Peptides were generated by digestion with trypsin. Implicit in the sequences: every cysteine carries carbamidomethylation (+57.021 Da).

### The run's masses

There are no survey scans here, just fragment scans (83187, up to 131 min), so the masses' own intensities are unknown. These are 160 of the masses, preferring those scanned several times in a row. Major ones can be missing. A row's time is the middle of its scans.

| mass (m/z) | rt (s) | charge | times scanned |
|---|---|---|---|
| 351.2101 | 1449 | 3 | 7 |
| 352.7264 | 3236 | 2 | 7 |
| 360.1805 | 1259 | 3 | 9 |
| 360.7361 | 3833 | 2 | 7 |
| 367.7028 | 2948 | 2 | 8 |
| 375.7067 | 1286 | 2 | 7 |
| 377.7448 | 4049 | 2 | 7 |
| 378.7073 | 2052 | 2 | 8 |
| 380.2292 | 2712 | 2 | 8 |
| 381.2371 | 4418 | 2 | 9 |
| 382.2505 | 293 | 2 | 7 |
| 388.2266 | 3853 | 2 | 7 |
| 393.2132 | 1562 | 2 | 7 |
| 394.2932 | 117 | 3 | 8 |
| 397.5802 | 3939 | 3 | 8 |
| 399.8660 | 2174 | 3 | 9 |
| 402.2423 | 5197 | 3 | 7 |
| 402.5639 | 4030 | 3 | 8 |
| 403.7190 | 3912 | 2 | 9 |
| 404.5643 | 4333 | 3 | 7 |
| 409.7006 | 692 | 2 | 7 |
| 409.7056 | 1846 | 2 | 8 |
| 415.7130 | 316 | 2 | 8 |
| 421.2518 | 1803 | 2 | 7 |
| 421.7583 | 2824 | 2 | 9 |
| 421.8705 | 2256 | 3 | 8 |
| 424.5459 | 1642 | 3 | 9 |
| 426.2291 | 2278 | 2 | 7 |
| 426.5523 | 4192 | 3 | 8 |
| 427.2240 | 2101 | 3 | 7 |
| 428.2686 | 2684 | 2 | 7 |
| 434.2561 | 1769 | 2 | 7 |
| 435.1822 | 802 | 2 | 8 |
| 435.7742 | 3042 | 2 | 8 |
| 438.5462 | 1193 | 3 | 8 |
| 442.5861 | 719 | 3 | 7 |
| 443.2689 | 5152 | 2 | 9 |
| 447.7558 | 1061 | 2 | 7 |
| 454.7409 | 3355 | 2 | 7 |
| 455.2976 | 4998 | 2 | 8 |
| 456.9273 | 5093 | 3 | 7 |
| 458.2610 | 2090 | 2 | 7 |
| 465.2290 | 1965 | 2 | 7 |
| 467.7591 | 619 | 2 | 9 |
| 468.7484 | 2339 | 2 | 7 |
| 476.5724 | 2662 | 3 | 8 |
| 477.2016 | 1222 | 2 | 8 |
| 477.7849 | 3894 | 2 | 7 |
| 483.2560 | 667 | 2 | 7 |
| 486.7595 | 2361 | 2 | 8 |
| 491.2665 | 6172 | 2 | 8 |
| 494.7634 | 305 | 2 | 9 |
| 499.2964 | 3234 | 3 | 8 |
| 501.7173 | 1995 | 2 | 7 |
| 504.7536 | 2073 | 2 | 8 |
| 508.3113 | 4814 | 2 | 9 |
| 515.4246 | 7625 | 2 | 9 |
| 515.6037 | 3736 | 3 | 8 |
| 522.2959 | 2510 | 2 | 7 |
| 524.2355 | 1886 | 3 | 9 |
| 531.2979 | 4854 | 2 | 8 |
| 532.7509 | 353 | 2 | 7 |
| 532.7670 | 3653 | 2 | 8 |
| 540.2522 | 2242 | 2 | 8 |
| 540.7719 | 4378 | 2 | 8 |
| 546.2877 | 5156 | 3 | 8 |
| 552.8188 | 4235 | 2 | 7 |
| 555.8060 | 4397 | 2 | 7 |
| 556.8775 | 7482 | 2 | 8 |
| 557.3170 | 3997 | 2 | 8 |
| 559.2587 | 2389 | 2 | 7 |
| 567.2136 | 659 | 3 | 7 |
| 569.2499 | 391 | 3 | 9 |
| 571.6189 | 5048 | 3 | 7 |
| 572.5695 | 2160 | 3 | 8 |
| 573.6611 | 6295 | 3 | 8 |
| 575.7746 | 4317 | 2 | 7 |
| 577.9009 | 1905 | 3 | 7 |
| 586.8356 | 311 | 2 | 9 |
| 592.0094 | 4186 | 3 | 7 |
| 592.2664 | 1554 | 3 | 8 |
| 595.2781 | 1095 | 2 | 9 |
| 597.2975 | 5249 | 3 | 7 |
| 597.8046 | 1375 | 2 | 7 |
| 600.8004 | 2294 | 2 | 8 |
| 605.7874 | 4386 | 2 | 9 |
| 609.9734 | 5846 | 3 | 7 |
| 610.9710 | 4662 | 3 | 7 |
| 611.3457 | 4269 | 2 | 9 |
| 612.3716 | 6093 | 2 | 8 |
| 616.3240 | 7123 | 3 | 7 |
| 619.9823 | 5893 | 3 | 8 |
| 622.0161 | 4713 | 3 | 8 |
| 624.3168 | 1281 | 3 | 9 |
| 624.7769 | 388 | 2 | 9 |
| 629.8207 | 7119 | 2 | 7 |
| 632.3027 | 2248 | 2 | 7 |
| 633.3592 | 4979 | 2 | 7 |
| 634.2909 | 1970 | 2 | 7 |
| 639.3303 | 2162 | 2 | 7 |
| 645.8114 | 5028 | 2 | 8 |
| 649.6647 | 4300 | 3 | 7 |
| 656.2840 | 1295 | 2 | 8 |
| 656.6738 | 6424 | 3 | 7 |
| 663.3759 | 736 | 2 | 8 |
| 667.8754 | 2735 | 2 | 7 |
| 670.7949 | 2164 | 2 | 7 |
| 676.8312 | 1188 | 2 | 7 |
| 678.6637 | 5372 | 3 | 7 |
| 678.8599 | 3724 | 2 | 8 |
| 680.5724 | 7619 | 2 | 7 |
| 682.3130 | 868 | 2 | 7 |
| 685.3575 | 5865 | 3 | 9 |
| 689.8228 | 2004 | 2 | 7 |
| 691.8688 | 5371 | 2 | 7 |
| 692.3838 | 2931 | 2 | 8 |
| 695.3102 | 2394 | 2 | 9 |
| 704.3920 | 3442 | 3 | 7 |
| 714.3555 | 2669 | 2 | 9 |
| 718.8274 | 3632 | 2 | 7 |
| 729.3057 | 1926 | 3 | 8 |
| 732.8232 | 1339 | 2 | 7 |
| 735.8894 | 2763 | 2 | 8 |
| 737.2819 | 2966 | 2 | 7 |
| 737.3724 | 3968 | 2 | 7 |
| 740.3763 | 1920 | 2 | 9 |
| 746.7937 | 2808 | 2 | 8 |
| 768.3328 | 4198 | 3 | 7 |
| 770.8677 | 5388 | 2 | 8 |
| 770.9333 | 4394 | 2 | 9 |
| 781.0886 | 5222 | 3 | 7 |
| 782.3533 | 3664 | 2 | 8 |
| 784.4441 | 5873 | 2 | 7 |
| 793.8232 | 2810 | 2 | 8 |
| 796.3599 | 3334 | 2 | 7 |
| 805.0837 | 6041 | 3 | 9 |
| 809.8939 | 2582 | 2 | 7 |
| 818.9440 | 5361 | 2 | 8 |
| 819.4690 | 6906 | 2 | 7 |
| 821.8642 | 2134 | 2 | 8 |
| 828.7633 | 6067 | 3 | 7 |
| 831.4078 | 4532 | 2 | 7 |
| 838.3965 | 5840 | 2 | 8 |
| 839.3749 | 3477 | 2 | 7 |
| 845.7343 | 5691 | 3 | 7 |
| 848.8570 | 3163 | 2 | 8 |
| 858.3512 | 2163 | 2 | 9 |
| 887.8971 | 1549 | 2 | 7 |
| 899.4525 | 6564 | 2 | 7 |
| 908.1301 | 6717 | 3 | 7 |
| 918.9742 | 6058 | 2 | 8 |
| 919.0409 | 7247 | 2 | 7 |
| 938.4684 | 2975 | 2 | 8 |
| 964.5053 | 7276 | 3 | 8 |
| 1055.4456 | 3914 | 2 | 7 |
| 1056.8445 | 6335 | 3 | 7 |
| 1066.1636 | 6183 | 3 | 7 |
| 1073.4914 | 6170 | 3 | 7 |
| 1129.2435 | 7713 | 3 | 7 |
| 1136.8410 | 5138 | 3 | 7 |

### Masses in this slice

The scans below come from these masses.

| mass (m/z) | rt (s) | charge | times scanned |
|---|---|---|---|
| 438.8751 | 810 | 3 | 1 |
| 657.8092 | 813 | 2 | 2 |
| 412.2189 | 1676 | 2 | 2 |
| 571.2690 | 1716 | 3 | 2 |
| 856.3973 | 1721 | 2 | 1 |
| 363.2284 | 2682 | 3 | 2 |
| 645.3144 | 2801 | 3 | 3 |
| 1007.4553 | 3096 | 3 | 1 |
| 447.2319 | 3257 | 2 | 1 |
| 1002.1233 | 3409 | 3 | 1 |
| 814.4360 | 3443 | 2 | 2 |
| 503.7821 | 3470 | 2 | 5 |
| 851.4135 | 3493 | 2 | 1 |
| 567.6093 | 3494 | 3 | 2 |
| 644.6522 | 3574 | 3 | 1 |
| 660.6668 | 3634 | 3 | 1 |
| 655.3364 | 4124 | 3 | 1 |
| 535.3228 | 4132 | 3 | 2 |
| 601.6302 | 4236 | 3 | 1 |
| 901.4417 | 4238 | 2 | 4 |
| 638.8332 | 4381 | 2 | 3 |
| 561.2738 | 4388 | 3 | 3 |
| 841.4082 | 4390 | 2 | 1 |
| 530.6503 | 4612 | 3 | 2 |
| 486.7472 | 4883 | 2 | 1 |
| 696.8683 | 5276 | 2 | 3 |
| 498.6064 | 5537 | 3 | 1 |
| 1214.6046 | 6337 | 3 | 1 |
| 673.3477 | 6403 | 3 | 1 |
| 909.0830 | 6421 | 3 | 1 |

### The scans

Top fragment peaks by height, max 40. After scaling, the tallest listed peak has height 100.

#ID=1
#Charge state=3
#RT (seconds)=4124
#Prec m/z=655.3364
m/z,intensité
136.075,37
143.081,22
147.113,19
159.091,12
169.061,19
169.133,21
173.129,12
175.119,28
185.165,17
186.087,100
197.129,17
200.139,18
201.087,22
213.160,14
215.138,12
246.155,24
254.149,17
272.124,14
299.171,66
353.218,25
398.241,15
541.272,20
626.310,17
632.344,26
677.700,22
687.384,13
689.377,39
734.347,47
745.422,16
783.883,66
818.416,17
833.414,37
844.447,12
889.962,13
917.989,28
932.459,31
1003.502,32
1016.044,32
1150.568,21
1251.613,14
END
Proposed sequence: ANLVVSETFANEGPTMKR (confident, 99%)
Matched peaks:
mz,ion
169.061,b2-NH3
175.119,y1
185.165,internal LV-CO
186.087,b2
213.160,internal LV
299.171,b3
398.241,b4
626.310,y11²⁺
689.377,y6
734.347,y13²⁺
783.883,y14²⁺
818.416,y7
833.414,y15²⁺
889.962,y16²⁺
932.459,y8
1003.502,y9
1150.568,y10
1251.613,y11

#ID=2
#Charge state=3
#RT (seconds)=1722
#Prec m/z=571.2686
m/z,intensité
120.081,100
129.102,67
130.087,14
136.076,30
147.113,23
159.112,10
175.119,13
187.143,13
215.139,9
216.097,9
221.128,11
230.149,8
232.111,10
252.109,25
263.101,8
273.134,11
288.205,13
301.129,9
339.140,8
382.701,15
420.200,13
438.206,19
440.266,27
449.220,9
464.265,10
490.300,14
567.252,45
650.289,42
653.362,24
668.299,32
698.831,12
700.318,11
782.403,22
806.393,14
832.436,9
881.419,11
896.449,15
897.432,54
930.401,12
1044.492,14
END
Proposed sequence: HNSVETFDEYNTKK (confident, 99%)
Matched peaks:
mz,ion
120.081,imm F
129.102,y1-H2O
130.087,y1-NH3
136.076,imm Y
147.113,y1
216.097,internal NT
230.149,internal TK
252.109,b2
263.101,internal FD
339.140,b3
382.701,y6-H2O²⁺
420.200,b4-H2O
438.206,b4
449.220,y7²⁺
490.300,y4
567.252,b5
650.289,b6-H2O
653.362,y5
668.299,b6
782.403,y6
897.432,y7
930.401,b8
1044.492,y8

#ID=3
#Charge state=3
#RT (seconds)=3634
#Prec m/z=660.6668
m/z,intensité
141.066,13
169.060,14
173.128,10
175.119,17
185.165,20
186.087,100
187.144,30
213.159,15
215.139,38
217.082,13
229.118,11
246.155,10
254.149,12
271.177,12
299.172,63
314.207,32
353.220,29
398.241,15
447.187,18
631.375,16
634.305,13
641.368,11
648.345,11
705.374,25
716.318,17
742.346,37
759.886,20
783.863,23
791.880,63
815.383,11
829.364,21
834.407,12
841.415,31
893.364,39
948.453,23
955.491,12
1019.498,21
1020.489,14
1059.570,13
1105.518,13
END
Against scan 1, the neutral mass is about 15.99 Da heavier. Shared peaks include that scan's b2, b3, b4 and y1. Moved by the same mass, divided by the ion's charge: that scan's y6 to 705.374, y7 to 834.407, y8 to 948.453, y9 to 1019.498, y11²⁺ to 634.305.
Proposed sequence: ANLVVSETFANEGPTM(+15.99)KR (confident, 99%)
Matched peaks:
mz,ion
169.060,b2-NH3
175.119,y1
185.165,internal LV-CO
186.087,b2
213.159,internal LV
217.082,internal SE
271.177,a3
299.172,b3
398.241,b4
634.305,y11²⁺
648.345,y5
705.374,y6
742.346,y13²⁺
759.886,y14-CH4SO²⁺
791.880,y14²⁺
834.407,y7
841.415,y15²⁺
948.453,y8
955.491,y9-CH4SO
1019.498,y9

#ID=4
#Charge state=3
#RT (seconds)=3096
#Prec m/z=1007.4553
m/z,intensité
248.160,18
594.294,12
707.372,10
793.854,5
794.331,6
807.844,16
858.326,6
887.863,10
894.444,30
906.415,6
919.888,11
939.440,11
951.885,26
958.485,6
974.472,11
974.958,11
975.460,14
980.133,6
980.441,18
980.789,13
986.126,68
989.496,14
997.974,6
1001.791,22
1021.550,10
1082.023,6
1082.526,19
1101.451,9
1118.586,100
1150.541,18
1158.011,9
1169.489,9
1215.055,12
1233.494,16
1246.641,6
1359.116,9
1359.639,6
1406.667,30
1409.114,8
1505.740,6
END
Proposed sequence: GM(+15.99)VCQEHSCKPGQVCQPSGGILSCVTK (confident, 99%)
Matched peaks:
mz,ion
248.160,y2
594.294,y5
707.372,y6
807.844,b14²⁺
858.326,b7
887.863,b15²⁺
894.444,y17²⁺
906.415,y24³⁺
939.440,y25³⁺
951.885,b16²⁺
958.485,y18²⁺
986.126,parent-CH4SO³⁺
1001.791,parent-NH3³⁺
1021.550,y10
1082.023,y20²⁺
1118.586,y11
1150.541,y21²⁺
1169.489,b10-CH4SO
1215.055,y22²⁺
1233.494,b10
1246.641,y12
1359.116,y24²⁺
1406.667,y13
1505.740,y14

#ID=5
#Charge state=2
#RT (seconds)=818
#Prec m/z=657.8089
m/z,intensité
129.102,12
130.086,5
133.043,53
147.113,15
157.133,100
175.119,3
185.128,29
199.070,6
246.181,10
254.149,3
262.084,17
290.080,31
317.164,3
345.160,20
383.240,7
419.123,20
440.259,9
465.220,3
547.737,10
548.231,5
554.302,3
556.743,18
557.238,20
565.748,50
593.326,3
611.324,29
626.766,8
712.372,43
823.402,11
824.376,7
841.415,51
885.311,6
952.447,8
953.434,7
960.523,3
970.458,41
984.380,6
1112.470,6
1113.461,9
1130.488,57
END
Proposed sequence: AICEETGNGHVK (confident, 99%)
Matched peaks:
mz,ion
129.102,y1-H2O
130.086,y1-NH3
133.043,imm C(cam)
147.113,y1
157.133,a2
185.128,b2
246.181,y2
262.084,internal CE-CO
290.080,internal CE
317.164,a3
345.160,b3
383.240,y3
419.123,internal CEE
440.259,y4
554.302,y5
556.743,y10-H2O²⁺
557.238,y10-NH3²⁺
565.748,y10²⁺
611.324,y6
712.372,y7
823.402,y8-H2O
841.415,y8
952.447,y9-H2O
953.434,y9-NH3
970.458,y9
1112.470,y10-H2O
1113.461,y10-NH3
1130.488,y10

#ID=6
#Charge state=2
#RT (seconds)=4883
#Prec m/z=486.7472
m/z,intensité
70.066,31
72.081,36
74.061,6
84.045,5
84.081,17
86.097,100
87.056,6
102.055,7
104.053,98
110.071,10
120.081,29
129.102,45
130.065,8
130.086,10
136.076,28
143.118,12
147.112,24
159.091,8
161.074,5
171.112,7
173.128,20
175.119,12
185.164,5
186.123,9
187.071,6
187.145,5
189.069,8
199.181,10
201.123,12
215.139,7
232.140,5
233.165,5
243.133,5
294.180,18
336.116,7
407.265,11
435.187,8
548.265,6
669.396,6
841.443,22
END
Proposed sequence: MGDYVLFK (confident, 99%)
Matched peaks:
mz,ion
72.081,imm V
84.081,imm K-NH3
86.097,imm L/I
104.053,imm M
120.081,imm F
129.102,y1-H2O
130.086,y1-NH3
136.076,imm Y
147.112,y1
161.074,a2
189.069,b2
294.180,y2
336.116,internal GDY
407.265,y3
435.187,internal GDYV
669.396,y5
841.443,y7

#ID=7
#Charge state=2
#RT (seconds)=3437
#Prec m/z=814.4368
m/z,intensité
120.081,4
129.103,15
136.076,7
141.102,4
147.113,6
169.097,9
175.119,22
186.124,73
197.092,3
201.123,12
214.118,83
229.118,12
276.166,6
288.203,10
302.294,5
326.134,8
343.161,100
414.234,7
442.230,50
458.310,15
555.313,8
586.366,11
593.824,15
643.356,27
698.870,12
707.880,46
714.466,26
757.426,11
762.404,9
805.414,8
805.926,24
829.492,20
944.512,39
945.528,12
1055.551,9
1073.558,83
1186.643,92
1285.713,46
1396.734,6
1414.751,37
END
Proposed sequence: NVEVIEDDKQGIIR (confident, 99%)
Matched peaks:
mz,ion
175.119,y1
186.124,a2
197.092,b2-NH3
201.123,internal VE-CO
214.118,b2
229.118,internal VE
288.203,y2
326.134,b3-NH3
343.161,b3
414.234,a4
442.230,b4
458.310,y4
555.313,b5
586.366,y5
593.824,y10²⁺
643.356,y11²⁺
698.870,y12-H2O²⁺
707.880,y12²⁺
714.466,y6
805.926,parent-NH3²⁺
829.492,y7
944.512,y8
1055.551,y9-H2O
1073.558,y9
1186.643,y10
1285.713,y11
1396.734,y12-H2O
1414.751,y12

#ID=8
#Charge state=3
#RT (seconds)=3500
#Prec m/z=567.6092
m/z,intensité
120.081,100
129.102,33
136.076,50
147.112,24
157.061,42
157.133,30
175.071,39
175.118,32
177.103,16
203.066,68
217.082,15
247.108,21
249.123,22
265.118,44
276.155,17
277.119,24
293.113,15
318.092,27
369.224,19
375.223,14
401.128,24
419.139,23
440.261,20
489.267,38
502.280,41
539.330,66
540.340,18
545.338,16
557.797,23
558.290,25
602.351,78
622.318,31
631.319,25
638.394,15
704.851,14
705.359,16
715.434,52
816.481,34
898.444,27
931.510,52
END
Proposed sequence: EYFEEGSSNIKIER (fairly confident, 90%)
Matched peaks:
mz,ion
120.081,imm F
136.076,imm Y
175.118,y1
265.118,a2
293.113,b2
502.280,y9²⁺
545.338,y4
557.797,y10-H2O²⁺
558.290,y10-NH3²⁺
622.318,y11-H2O²⁺
631.319,y11²⁺
704.851,y12²⁺
705.359,y12²⁺ iso1
Probably mixed in: YFAHTLNNTVVAPPR/3 at m/z 567.30, with y3 369.224, y4 440.261, y5 539.330, y6 638.394

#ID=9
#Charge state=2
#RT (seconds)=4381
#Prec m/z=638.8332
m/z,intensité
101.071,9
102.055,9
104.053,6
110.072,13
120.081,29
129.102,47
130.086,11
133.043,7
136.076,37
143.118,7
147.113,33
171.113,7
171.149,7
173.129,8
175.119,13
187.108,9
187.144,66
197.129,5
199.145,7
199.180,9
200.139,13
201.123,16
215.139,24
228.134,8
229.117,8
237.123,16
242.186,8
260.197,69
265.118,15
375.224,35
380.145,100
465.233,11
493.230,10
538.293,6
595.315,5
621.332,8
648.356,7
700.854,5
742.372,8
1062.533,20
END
Proposed sequence: TIDDALTEASIK (fairly confident, 90%)
Matched peaks:
mz,ion
102.055,imm E
129.102,y1-H2O
130.086,y1-NH3
147.113,y1
187.144,a2
197.129,b2-H2O
215.139,b2
242.186,y2-H2O
260.197,y2
648.356,y6
1062.533,y10

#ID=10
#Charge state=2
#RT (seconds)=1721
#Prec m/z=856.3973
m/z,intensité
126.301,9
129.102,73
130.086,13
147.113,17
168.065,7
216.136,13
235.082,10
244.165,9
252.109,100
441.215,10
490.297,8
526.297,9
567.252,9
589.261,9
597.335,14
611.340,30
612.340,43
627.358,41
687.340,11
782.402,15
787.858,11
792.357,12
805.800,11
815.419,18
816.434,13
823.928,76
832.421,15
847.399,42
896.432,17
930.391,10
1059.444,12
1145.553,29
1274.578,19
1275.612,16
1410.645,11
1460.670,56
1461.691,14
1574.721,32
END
The same neutral mass as scan 2, in a different charge state and at about the same time. Shared peaks include that scan's b2, b5, b8, y1, y4 and y6.
Proposed sequence: HNSVETFDEYNTKK (confident, 99%)
Matched peaks:
mz,ion
129.102,y1-H2O
130.086,y1-NH3
147.113,y1
235.082,b2-NH3
252.109,b2
490.297,y4
567.252,b5
687.340,y11²⁺
782.402,y6
787.858,y13²⁺
847.399,parent-H2O²⁺
930.391,b8
1059.444,b9
1145.553,y9
1274.578,y10
1460.670,y12
1574.721,y13

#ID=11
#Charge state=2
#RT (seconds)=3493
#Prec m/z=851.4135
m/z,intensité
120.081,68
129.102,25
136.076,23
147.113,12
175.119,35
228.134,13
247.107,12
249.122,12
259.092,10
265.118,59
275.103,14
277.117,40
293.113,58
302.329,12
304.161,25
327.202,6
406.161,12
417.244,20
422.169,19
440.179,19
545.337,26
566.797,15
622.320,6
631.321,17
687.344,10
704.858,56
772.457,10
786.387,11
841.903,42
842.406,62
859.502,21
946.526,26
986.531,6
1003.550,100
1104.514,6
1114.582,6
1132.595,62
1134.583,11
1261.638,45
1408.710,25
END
Proposed sequence: EYFEEGSSNIKIER at M+1 (confident, 99%)
Matched peaks:
mz,ion
120.081,imm F
136.076,imm Y
175.119,y1
228.134,internal NI
249.122,internal FE-CO
259.092,internal EE
265.118,a2
275.103,b2-H2O
277.117,internal FE
293.113,b2
304.161,y2
406.161,internal FEE
417.244,y3
422.169,b3-H2O
440.179,b3
545.337,y4
566.797,y10²⁺
622.320,y11-H2O²⁺
631.321,y11²⁺
704.858,y12²⁺
772.457,y6
786.387,y13²⁺
841.903,parent-H2O²⁺
842.406,parent-NH3²⁺
859.502,y7
946.526,y8
986.531,y9-NH3
1003.550,y9
1114.582,y10-H2O
1132.595,y10
1261.638,y11
1408.710,y12

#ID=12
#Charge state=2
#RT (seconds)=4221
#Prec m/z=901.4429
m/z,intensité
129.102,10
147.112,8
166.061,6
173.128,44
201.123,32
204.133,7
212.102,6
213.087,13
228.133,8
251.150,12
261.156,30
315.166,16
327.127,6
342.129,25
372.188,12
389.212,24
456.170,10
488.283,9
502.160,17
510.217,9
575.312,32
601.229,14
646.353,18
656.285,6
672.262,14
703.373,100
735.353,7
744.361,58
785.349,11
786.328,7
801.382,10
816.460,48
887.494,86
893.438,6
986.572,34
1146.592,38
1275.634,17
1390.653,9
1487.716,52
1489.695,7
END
Proposed sequence: SLNPDECVAIGASVQGGK (tentative, 50%); else SLNPDECVALGASVQGGK (tentative, 50%)
Leucine and isoleucine cannot be told apart here.
Matched peaks, assuming the first:
mz,ion
129.102,y1-H2O
147.112,y1
173.128,a2
201.123,b2
204.133,y2
212.102,internal NP
213.087,internal PD
228.133,internal LN
261.156,y3
315.166,b3
327.127,internal NPD
342.129,internal PDE
372.188,y4-NH3
389.212,y4
456.170,internal NPDE
488.283,y5
502.160,internal PDEC
510.217,b5-NH3
575.312,y6
601.229,internal PDECV
646.353,y7
656.285,b6
672.262,internal PDECVA
703.373,y8
735.353,y15-H2O²⁺
744.361,y15²⁺
801.382,y16²⁺
816.460,y9
887.494,y10
1146.592,y12
1275.634,y13
1390.653,y14
1487.716,y15

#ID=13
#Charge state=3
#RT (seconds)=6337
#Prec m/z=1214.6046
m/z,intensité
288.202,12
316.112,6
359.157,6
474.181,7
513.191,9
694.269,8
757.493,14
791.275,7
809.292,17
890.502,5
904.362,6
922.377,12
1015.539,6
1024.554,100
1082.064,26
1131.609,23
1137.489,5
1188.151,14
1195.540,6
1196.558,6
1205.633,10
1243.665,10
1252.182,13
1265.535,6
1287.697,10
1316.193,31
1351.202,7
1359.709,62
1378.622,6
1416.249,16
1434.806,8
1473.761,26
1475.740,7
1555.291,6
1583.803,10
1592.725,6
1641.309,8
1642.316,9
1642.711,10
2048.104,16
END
Proposed sequence: SAAEDGYDISGAQIVDPATSEKTQGYIDKLVELR at M+2 (fairly confident, 90%)
Matched peaks:
mz,ion
288.202,y2
316.112,internal AED
359.157,b4
474.181,b5
513.191,b6-H2O
694.269,b7
757.493,y6
791.275,b8-H2O
809.292,b8
904.362,b9-H2O
922.377,b9
1015.539,y18-H2O²⁺
1024.554,y18²⁺
1082.064,y19²⁺
1131.609,y20²⁺
1137.489,b12
1188.151,y21²⁺
1243.665,y22-NH3²⁺
1252.182,y22²⁺
1265.535,b13
1287.697,y23²⁺
1316.193,y24²⁺
1351.202,y25-NH3²⁺
1359.709,y25²⁺
1378.622,b14
1416.249,y26²⁺
1434.806,y12
1473.761,y27²⁺
1555.291,y28²⁺
1583.803,y29²⁺
1592.725,b16
1641.309,y30²⁺
2048.104,y18

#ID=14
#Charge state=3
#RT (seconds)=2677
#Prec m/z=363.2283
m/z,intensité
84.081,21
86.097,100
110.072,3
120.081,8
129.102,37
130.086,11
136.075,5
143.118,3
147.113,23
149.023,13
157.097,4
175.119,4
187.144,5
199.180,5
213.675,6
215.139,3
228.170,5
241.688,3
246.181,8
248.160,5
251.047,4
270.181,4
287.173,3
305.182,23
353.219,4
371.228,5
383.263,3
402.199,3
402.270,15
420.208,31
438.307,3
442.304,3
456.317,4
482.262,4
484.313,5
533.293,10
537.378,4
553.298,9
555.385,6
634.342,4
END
Proposed sequence: VKIITIDGTK (confident, 99%)
Matched peaks:
mz,ion
84.081,imm K-NH3
86.097,imm L/I
129.102,y1-H2O
130.086,y1-NH3
147.113,y1
187.144,internal IT-CO
215.139,internal IT
228.170,b2
248.160,y2
287.173,y3-H2O
305.182,y3
402.199,y4-H2O
420.208,y4
456.317,internal KIIT
533.293,y5
537.378,b5-H2O
555.385,b5
634.342,y6

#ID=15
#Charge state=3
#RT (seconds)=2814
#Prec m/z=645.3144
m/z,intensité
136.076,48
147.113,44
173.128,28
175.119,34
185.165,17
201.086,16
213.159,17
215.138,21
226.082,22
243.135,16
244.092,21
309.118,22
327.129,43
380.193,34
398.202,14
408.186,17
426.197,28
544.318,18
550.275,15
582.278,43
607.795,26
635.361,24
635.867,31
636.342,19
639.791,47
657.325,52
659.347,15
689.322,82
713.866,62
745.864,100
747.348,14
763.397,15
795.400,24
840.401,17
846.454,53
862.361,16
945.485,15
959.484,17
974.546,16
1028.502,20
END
Proposed sequence: ENTVIVDGM(+15.99)GDKDAIANR (confident, 99%)
Matched peaks:
mz,ion
175.119,y1
185.165,internal VI-CO
213.159,internal VI
226.082,b2-H2O
244.092,b2
327.129,b3-H2O
426.197,b4-H2O
544.318,y5
550.275,y11-CH4SO²⁺
582.278,y11²⁺
639.791,y12²⁺
657.325,y13-CH4SO²⁺
659.347,y6
689.322,y13²⁺
713.866,y14-CH4SO²⁺
745.864,y14²⁺
763.397,y15-CH4SO²⁺
795.400,y15²⁺
959.484,y9

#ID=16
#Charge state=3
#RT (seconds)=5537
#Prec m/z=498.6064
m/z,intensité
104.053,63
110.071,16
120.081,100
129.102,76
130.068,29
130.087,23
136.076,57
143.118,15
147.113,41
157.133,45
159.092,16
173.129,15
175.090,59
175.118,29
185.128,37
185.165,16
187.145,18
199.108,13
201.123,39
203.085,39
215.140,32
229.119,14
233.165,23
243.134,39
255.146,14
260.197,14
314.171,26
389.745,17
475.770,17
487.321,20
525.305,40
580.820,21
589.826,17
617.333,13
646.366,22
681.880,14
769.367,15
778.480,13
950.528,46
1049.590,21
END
Proposed sequence: MALEVGDYKINLK (confident, 99%)
Matched peaks:
mz,ion
104.053,imm M
129.102,y1-H2O
130.087,y1-NH3
136.076,imm Y
147.113,y1
157.133,internal AL-CO
175.090,a2
185.128,internal AL
201.123,internal EV-CO
203.085,b2
215.140,internal LE-CO
229.119,internal EV
243.134,internal LE
260.197,y2
314.171,internal ALE
389.745,y6²⁺
475.770,y8²⁺
487.321,y4
525.305,y9²⁺
580.820,y10-H2O²⁺
589.826,y10²⁺
646.366,y11²⁺
681.880,y12²⁺
778.480,y6
950.528,y8
1049.590,y9

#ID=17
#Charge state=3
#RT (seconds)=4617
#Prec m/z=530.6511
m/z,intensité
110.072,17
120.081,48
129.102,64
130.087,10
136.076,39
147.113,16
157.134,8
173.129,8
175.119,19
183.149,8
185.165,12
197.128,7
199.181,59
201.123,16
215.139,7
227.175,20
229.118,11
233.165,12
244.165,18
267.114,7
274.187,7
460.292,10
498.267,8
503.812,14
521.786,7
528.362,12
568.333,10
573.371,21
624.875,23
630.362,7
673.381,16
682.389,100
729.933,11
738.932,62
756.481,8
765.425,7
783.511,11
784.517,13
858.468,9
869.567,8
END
Proposed sequence: ILDIEHLLDRKPK (confident, 99%)
Matched peaks:
mz,ion
110.072,imm H
129.102,y1-H2O
130.087,y1-NH3
147.113,y1
199.181,a2
201.123,internal LD-CO
227.175,b2
229.118,internal LD
244.165,y2
503.812,y8²⁺
528.362,y4
568.333,y9²⁺
624.875,y10²⁺
673.381,y11-H2O²⁺
682.389,y11²⁺
729.933,y12-H2O²⁺
738.932,y12²⁺

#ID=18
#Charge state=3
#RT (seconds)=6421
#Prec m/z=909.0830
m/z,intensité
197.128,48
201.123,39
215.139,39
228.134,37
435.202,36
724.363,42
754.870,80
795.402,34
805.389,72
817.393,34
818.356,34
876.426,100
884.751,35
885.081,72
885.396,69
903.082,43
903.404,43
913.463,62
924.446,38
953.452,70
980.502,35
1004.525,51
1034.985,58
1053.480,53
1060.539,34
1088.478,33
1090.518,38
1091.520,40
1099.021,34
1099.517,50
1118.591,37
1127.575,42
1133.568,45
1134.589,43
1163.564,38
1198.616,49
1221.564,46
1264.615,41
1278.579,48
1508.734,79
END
Proposed sequence: APNDEQYAQAMEELEKAGEALCQK at M+2 (fairly confident, 90%)
Matched peaks:
mz,ion
435.202,y3
805.389,y7
876.426,y8
953.452,y17²⁺
1004.525,y9
1034.985,y18²⁺
1088.478,b10
1090.518,y19-NH3²⁺
1099.021,y19²⁺
1099.517,y19²⁺ iso1
1133.568,y10

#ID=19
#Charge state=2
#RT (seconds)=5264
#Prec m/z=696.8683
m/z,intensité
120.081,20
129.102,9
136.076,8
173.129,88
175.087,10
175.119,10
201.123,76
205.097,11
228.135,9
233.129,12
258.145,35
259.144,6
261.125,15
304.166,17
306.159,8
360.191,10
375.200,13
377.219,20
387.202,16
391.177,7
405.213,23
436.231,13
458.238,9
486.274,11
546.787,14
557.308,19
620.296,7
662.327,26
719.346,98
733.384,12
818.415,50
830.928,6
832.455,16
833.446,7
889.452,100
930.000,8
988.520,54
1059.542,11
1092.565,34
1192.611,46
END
Proposed sequence: TVGFVAVGPEGGFR (confident, 99%)
Matched peaks:
mz,ion
120.081,imm F
173.129,a2
175.119,y1
201.123,b2
205.097,internal GF
228.135,internal AVG
258.145,b3
304.166,internal VGF
375.200,internal GFVA
377.219,a4
387.202,b4-H2O
405.213,b4
436.231,y4
486.274,b5-H2O
557.308,b6-H2O
662.327,y6
719.346,y7
818.415,y8
889.452,y9
988.520,y10
1192.611,y12
Probably mixed in: SLVPYVIEQTSR/2 at m/z 696.38, with y5 620.296, y6 733.384, y7 832.455, y9 1092.565

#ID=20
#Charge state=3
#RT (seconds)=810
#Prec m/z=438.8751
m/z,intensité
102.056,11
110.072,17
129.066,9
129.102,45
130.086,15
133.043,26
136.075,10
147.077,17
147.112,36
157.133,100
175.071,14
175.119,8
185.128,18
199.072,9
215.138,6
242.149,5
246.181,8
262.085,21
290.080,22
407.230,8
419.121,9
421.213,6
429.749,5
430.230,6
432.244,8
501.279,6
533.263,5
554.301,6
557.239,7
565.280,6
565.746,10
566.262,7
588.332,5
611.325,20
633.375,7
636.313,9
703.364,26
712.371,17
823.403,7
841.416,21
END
The same neutral mass as scan 5, in a different charge state and at about the same time. The peaks in common include scan 5's b2, y1, y2, y5, y6, y7, y8 and y10²⁺.
Proposed sequence: AICEETGNGHVK (confident, 99%)
Matched peaks:
mz,ion
102.056,imm E
110.072,imm H
129.102,y1-H2O
130.086,y1-NH3
133.043,imm C(cam)
147.112,y1
157.133,a2
185.128,b2
246.181,y2
262.085,internal CE-CO
290.080,internal CE
419.121,internal CEE
421.213,y8²⁺
554.301,y5
557.239,y10-NH3²⁺
565.746,y10²⁺
611.325,y6
712.371,y7
823.403,y8-H2O
841.416,y8

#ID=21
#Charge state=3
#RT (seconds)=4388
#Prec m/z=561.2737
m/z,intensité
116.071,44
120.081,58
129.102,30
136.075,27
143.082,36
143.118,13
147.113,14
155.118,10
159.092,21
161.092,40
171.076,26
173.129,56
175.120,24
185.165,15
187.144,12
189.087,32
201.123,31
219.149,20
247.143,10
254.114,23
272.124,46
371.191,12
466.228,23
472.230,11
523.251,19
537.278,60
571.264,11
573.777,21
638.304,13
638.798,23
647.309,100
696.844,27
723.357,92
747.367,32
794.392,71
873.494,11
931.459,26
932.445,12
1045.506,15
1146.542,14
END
Proposed sequence: STTVFTNHAWGSAFR (confident, 99%)
Matched peaks:
mz,ion
120.081,imm F
159.092,imm W
161.092,a2
171.076,b2-H2O
173.129,internal TV-CO
175.120,y1
189.087,b2
201.123,internal TV
219.149,internal VF-CO
247.143,internal VF
272.124,b3-H2O
371.191,b4-H2O
466.228,y8²⁺
523.251,y9²⁺
537.278,y5
573.777,y10²⁺
638.304,y11-H2O²⁺
638.798,y11-NH3²⁺
647.309,y11²⁺
696.844,y12²⁺
723.357,y6
747.367,y13²⁺
794.392,y7
931.459,y8
1146.542,y10

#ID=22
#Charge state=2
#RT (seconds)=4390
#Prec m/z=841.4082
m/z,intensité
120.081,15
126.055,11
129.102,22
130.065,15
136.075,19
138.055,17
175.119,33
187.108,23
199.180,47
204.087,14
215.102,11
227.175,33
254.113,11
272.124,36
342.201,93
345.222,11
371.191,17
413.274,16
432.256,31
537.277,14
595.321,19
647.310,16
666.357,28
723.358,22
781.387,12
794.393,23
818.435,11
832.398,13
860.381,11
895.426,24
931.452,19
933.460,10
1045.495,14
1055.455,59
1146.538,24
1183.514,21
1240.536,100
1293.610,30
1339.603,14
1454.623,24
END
The same neutral mass as scan 21, at another charge and at about the same time. Recurring here: that scan's y1, y5, y6, y7, y8, y10 and y11²⁺.
Proposed sequence: STTVFTNHAWGSAFR (confident, 99%)
Matched peaks:
mz,ion
120.081,imm F
175.119,y1
272.124,b3-H2O
371.191,b4-H2O
537.277,y5
647.310,y11²⁺
723.358,y6
794.393,y7
832.398,parent-H2O²⁺
931.452,y8
1045.495,y9
1146.538,y10
1293.610,y11

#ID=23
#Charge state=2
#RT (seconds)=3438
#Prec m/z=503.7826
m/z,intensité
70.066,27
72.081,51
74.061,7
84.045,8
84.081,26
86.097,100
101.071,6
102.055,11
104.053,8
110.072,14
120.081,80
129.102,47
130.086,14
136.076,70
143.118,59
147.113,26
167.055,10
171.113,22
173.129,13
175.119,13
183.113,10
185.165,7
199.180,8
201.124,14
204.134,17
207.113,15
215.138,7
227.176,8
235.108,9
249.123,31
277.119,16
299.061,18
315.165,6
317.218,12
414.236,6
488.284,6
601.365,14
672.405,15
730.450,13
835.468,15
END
Proposed sequence: FETNVVIGK (confident, 98%)
Matched peaks:
mz,ion
72.081,imm V
74.061,imm T
84.045,imm E-H2O
84.081,imm K-NH3
86.097,imm L/I
102.055,imm E
120.081,imm F
129.102,y1-H2O
130.086,y1-NH3
143.118,internal IG-CO
147.113,y1
171.113,internal IG
204.134,y2
249.123,a2
277.119,b2
315.165,internal TNV
317.218,y3
414.236,internal TNVV
730.450,y7

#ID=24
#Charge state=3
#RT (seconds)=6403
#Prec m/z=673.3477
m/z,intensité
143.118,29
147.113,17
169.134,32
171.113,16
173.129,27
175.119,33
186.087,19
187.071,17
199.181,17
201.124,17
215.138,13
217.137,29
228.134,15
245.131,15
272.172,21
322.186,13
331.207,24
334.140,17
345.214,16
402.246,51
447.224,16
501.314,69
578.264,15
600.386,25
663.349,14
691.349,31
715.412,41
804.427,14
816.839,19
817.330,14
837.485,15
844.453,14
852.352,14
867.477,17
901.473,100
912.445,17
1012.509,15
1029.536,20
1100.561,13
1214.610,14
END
Proposed sequence: LMGEFLINAQGEDVVAGVR (confident, 99%)
Matched peaks:
mz,ion
143.118,internal VA-CO
171.113,internal VA
175.119,y1
186.087,internal NA
187.071,internal GE
217.137,a2
228.134,internal IN
245.131,b2
331.207,y3
334.140,internal GEF
402.246,y4
447.224,internal GEFL
501.314,y5
578.264,b5
600.386,y6
663.349,a6
691.349,b6
715.412,y7
804.427,b7
844.453,y8
901.473,y9
1012.509,y10-NH3
1029.536,y10
1100.561,y11
1214.610,y12

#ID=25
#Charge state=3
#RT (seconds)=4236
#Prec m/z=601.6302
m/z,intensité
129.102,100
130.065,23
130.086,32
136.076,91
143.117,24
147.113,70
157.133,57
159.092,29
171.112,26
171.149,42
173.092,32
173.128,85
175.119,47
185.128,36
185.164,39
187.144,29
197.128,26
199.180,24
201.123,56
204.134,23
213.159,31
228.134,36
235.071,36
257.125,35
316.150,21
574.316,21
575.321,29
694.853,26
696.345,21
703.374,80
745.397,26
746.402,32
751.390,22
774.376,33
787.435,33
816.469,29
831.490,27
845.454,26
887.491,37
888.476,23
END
Proposed sequence: SLNPDECVAIGASVQGGK at M+1 (tentative, 40%); else SLNPDECVALGASVQGGK at M+1 (tentative, 40%); else SLN(+0.98)PDECVAIGASVQGGK (doubtful, 10%)
Matched peaks, assuming the first:
mz,ion
129.102,y1-H2O
130.086,y1-NH3
147.113,y1
173.128,a2
201.123,b2
204.134,y2
575.321,y6
703.374,y8
887.491,y10

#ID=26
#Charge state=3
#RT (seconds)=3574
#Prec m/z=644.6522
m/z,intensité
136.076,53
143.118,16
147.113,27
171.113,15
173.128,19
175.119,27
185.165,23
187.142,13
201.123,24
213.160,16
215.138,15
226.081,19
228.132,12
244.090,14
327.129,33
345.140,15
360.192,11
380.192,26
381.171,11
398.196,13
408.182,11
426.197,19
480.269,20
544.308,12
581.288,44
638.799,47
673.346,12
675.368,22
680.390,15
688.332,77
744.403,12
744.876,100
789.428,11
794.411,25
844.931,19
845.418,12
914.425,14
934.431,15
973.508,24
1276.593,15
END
Proposed sequence: no confident match

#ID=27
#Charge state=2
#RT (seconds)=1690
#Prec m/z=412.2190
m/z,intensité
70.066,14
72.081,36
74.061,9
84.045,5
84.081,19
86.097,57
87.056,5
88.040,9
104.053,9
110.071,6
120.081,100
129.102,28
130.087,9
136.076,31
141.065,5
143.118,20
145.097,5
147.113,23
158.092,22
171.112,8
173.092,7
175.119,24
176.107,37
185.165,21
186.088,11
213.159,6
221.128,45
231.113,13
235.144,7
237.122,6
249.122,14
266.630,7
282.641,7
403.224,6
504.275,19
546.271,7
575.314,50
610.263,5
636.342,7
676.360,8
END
Proposed sequence: FTATVER (confident, 98%)
Matched peaks:
mz,ion
72.081,imm V
74.061,imm T
84.045,imm E-H2O
120.081,imm F
145.097,internal TA-CO
158.092,y1-NH3
173.092,internal TA
175.119,y1
221.128,a2
231.113,b2-H2O
249.122,b2
403.224,y3
504.275,y4
575.314,y5
676.360,y6

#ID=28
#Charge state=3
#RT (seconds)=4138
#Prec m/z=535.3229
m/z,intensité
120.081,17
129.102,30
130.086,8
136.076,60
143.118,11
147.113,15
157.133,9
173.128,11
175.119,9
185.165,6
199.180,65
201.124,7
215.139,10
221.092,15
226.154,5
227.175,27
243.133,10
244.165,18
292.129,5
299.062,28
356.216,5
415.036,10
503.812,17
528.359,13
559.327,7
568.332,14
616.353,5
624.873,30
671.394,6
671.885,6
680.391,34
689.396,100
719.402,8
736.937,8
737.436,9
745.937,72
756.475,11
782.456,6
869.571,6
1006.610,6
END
Proposed sequence: no peptide assigned

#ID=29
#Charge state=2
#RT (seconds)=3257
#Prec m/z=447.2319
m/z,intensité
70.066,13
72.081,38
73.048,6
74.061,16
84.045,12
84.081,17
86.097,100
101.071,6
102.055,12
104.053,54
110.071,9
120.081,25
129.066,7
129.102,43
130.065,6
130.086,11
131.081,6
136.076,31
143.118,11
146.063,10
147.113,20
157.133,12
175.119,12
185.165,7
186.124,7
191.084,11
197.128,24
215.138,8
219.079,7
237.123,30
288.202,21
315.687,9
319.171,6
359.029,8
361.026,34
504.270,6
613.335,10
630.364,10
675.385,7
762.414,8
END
Proposed sequence: MSAMNLVK (fairly confident, 90%)
Matched peaks:
mz,ion
72.081,imm V
84.081,imm K-NH3
86.097,imm L/I
104.053,imm M
129.102,y1-H2O
130.086,y1-NH3
147.113,y1
191.084,a2
219.079,b2
675.385,y6
762.414,y7

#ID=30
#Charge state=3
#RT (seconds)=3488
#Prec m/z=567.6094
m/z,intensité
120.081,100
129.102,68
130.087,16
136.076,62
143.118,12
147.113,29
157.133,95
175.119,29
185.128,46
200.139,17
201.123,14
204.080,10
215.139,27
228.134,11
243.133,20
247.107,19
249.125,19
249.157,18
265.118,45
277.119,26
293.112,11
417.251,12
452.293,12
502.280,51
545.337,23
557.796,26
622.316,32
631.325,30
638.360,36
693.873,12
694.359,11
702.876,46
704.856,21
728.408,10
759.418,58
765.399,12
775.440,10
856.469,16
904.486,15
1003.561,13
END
The same precursor as scan 8 and at about the same time. Recurring here: scan 8's b2, y1, y4, y9²⁺, y11²⁺ and y12²⁺.
Proposed sequence: EYFEEGSSNIKIER (fairly confident, 90%)
Matched peaks:
mz,ion
120.081,imm F
136.076,imm Y
175.119,y1
265.118,a2
293.112,b2
417.251,y3
502.280,y9²⁺
545.337,y4
557.796,y10-H2O²⁺
622.316,y11-H2O²⁺
631.325,y11²⁺
704.856,y12²⁺
1003.561,y9

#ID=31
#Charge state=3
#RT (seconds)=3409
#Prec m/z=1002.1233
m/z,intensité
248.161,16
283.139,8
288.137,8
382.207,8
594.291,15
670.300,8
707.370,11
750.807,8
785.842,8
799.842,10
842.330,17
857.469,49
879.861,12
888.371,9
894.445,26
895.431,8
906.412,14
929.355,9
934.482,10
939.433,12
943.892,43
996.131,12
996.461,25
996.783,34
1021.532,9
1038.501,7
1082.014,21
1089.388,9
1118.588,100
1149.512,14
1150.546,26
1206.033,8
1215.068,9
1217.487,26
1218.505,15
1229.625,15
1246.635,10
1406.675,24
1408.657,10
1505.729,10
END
Relative to scan 4, the neutral mass is about 16.00 Da lighter. Recurring here: that scan's y13, y14, y17²⁺, y20²⁺, y21²⁺, y22²⁺, y24³⁺ and y25³⁺. Moved by the same mass, divided by the ion's charge: scan 4's b7 to 842.330, b10 to 1217.487, b14²⁺ to 799.842, b15²⁺ to 879.861, b16²⁺ to 943.892.
Proposed sequence: GMVCQEHSCKPGQVCQPSGGILSCVTK (confident, 99%)
Matched peaks:
mz,ion
248.161,y2
283.139,internal PGQ
288.137,b3
382.207,internal PGQV
594.291,y5
670.300,internal PGQVCQ
707.370,y6
799.842,b14²⁺
842.330,b7
879.861,b15²⁺
894.445,y17²⁺
906.412,y24³⁺
929.355,b8
939.433,y25³⁺
943.892,b16²⁺
996.131,parent-H2O³⁺
996.461,parent-NH3³⁺
1021.532,y10
1038.501,y19²⁺
1082.014,y20²⁺
1089.388,b9
1118.588,y11
1149.512,b21²⁺
1150.546,y21²⁺
1206.033,b22²⁺
1215.068,y22²⁺
1217.487,b10
1229.625,y12-NH3
1246.635,y12
1406.675,y13
1408.657,y25²⁺
1505.729,y14

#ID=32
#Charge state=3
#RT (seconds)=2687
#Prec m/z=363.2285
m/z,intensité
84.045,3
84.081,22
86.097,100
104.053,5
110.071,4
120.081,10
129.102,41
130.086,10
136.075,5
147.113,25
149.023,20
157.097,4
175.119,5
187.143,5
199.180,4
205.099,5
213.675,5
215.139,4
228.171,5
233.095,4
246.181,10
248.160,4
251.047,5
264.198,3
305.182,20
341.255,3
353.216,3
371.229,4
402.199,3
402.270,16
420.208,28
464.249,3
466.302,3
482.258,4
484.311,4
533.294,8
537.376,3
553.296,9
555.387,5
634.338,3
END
Same precursor as scan 14 and at about the same time. Shared peaks include scan 14's b2, b5, y1, y2, y3, y4, y5 and y6.
Proposed sequence: VKIITIDGTK (confident, 99%)
Matched peaks:
mz,ion
84.081,imm K-NH3
86.097,imm L/I
129.102,y1-H2O
130.086,y1-NH3
147.113,y1
187.143,internal IT-CO
215.139,internal IT
228.171,b2
248.160,y2
305.182,y3
341.255,b3
402.199,y4-H2O
420.208,y4
533.294,y5
537.376,b5-H2O
555.387,b5
634.338,y6

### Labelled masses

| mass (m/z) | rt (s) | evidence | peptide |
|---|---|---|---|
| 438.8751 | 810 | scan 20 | AICEETGNGHVK |
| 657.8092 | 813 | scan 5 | AICEETGNGHVK |
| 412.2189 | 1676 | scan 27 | FTATVER |
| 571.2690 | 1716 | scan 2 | HNSVETFDEYNTKK |
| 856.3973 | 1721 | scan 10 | HNSVETFDEYNTKK |
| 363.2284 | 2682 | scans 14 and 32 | VKIITIDGTK |
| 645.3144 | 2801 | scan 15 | ENTVIVDGM(+15.99)GDKDAIANR |
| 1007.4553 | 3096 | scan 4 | GM(+15.99)VCQEHSCKPGQVCQPSGGILSCVTK |
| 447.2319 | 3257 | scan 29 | MSAMNLVK |
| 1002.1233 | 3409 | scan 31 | GMVCQEHSCKPGQVCQPSGGILSCVTK |
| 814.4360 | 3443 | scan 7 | NVEVIEDDKQGIIR |
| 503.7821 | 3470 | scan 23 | FETNVVIGK |
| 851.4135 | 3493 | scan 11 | EYFEEGSSNIKIER at M+1 |
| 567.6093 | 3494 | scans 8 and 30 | EYFEEGSSNIKIER |
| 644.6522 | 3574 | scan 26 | unknown |
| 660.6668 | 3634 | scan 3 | ANLVVSETFANEGPTM(+15.99)KR |
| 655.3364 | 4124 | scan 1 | ANLVVSETFANEGPTMKR |
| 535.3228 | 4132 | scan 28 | unknown |
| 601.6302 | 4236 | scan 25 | SLNPDECVAIGASVQGGK at M+1 (I or L uncertain) |
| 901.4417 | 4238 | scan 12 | SLNPDECVAIGASVQGGK (I or L uncertain) |
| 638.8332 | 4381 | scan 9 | TIDDALTEASIK |
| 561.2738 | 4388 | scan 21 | STTVFTNHAWGSAFR |
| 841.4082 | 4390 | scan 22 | STTVFTNHAWGSAFR |
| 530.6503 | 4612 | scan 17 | ILDIEHLLDRKPK |
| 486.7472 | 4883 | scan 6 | MGDYVLFK |
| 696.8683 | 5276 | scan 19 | TVGFVAVGPEGGFR |
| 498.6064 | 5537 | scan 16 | MALEVGDYKINLK |
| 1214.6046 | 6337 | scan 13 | SAAEDGYDISGAQIVDPATSEKTQGYIDKLVELR at M+2 |
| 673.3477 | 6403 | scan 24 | LMGEFLINAQGEDVVAGVR |
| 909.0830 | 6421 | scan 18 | APNDEQYAQAMEELEKAGEALCQK at M+2 |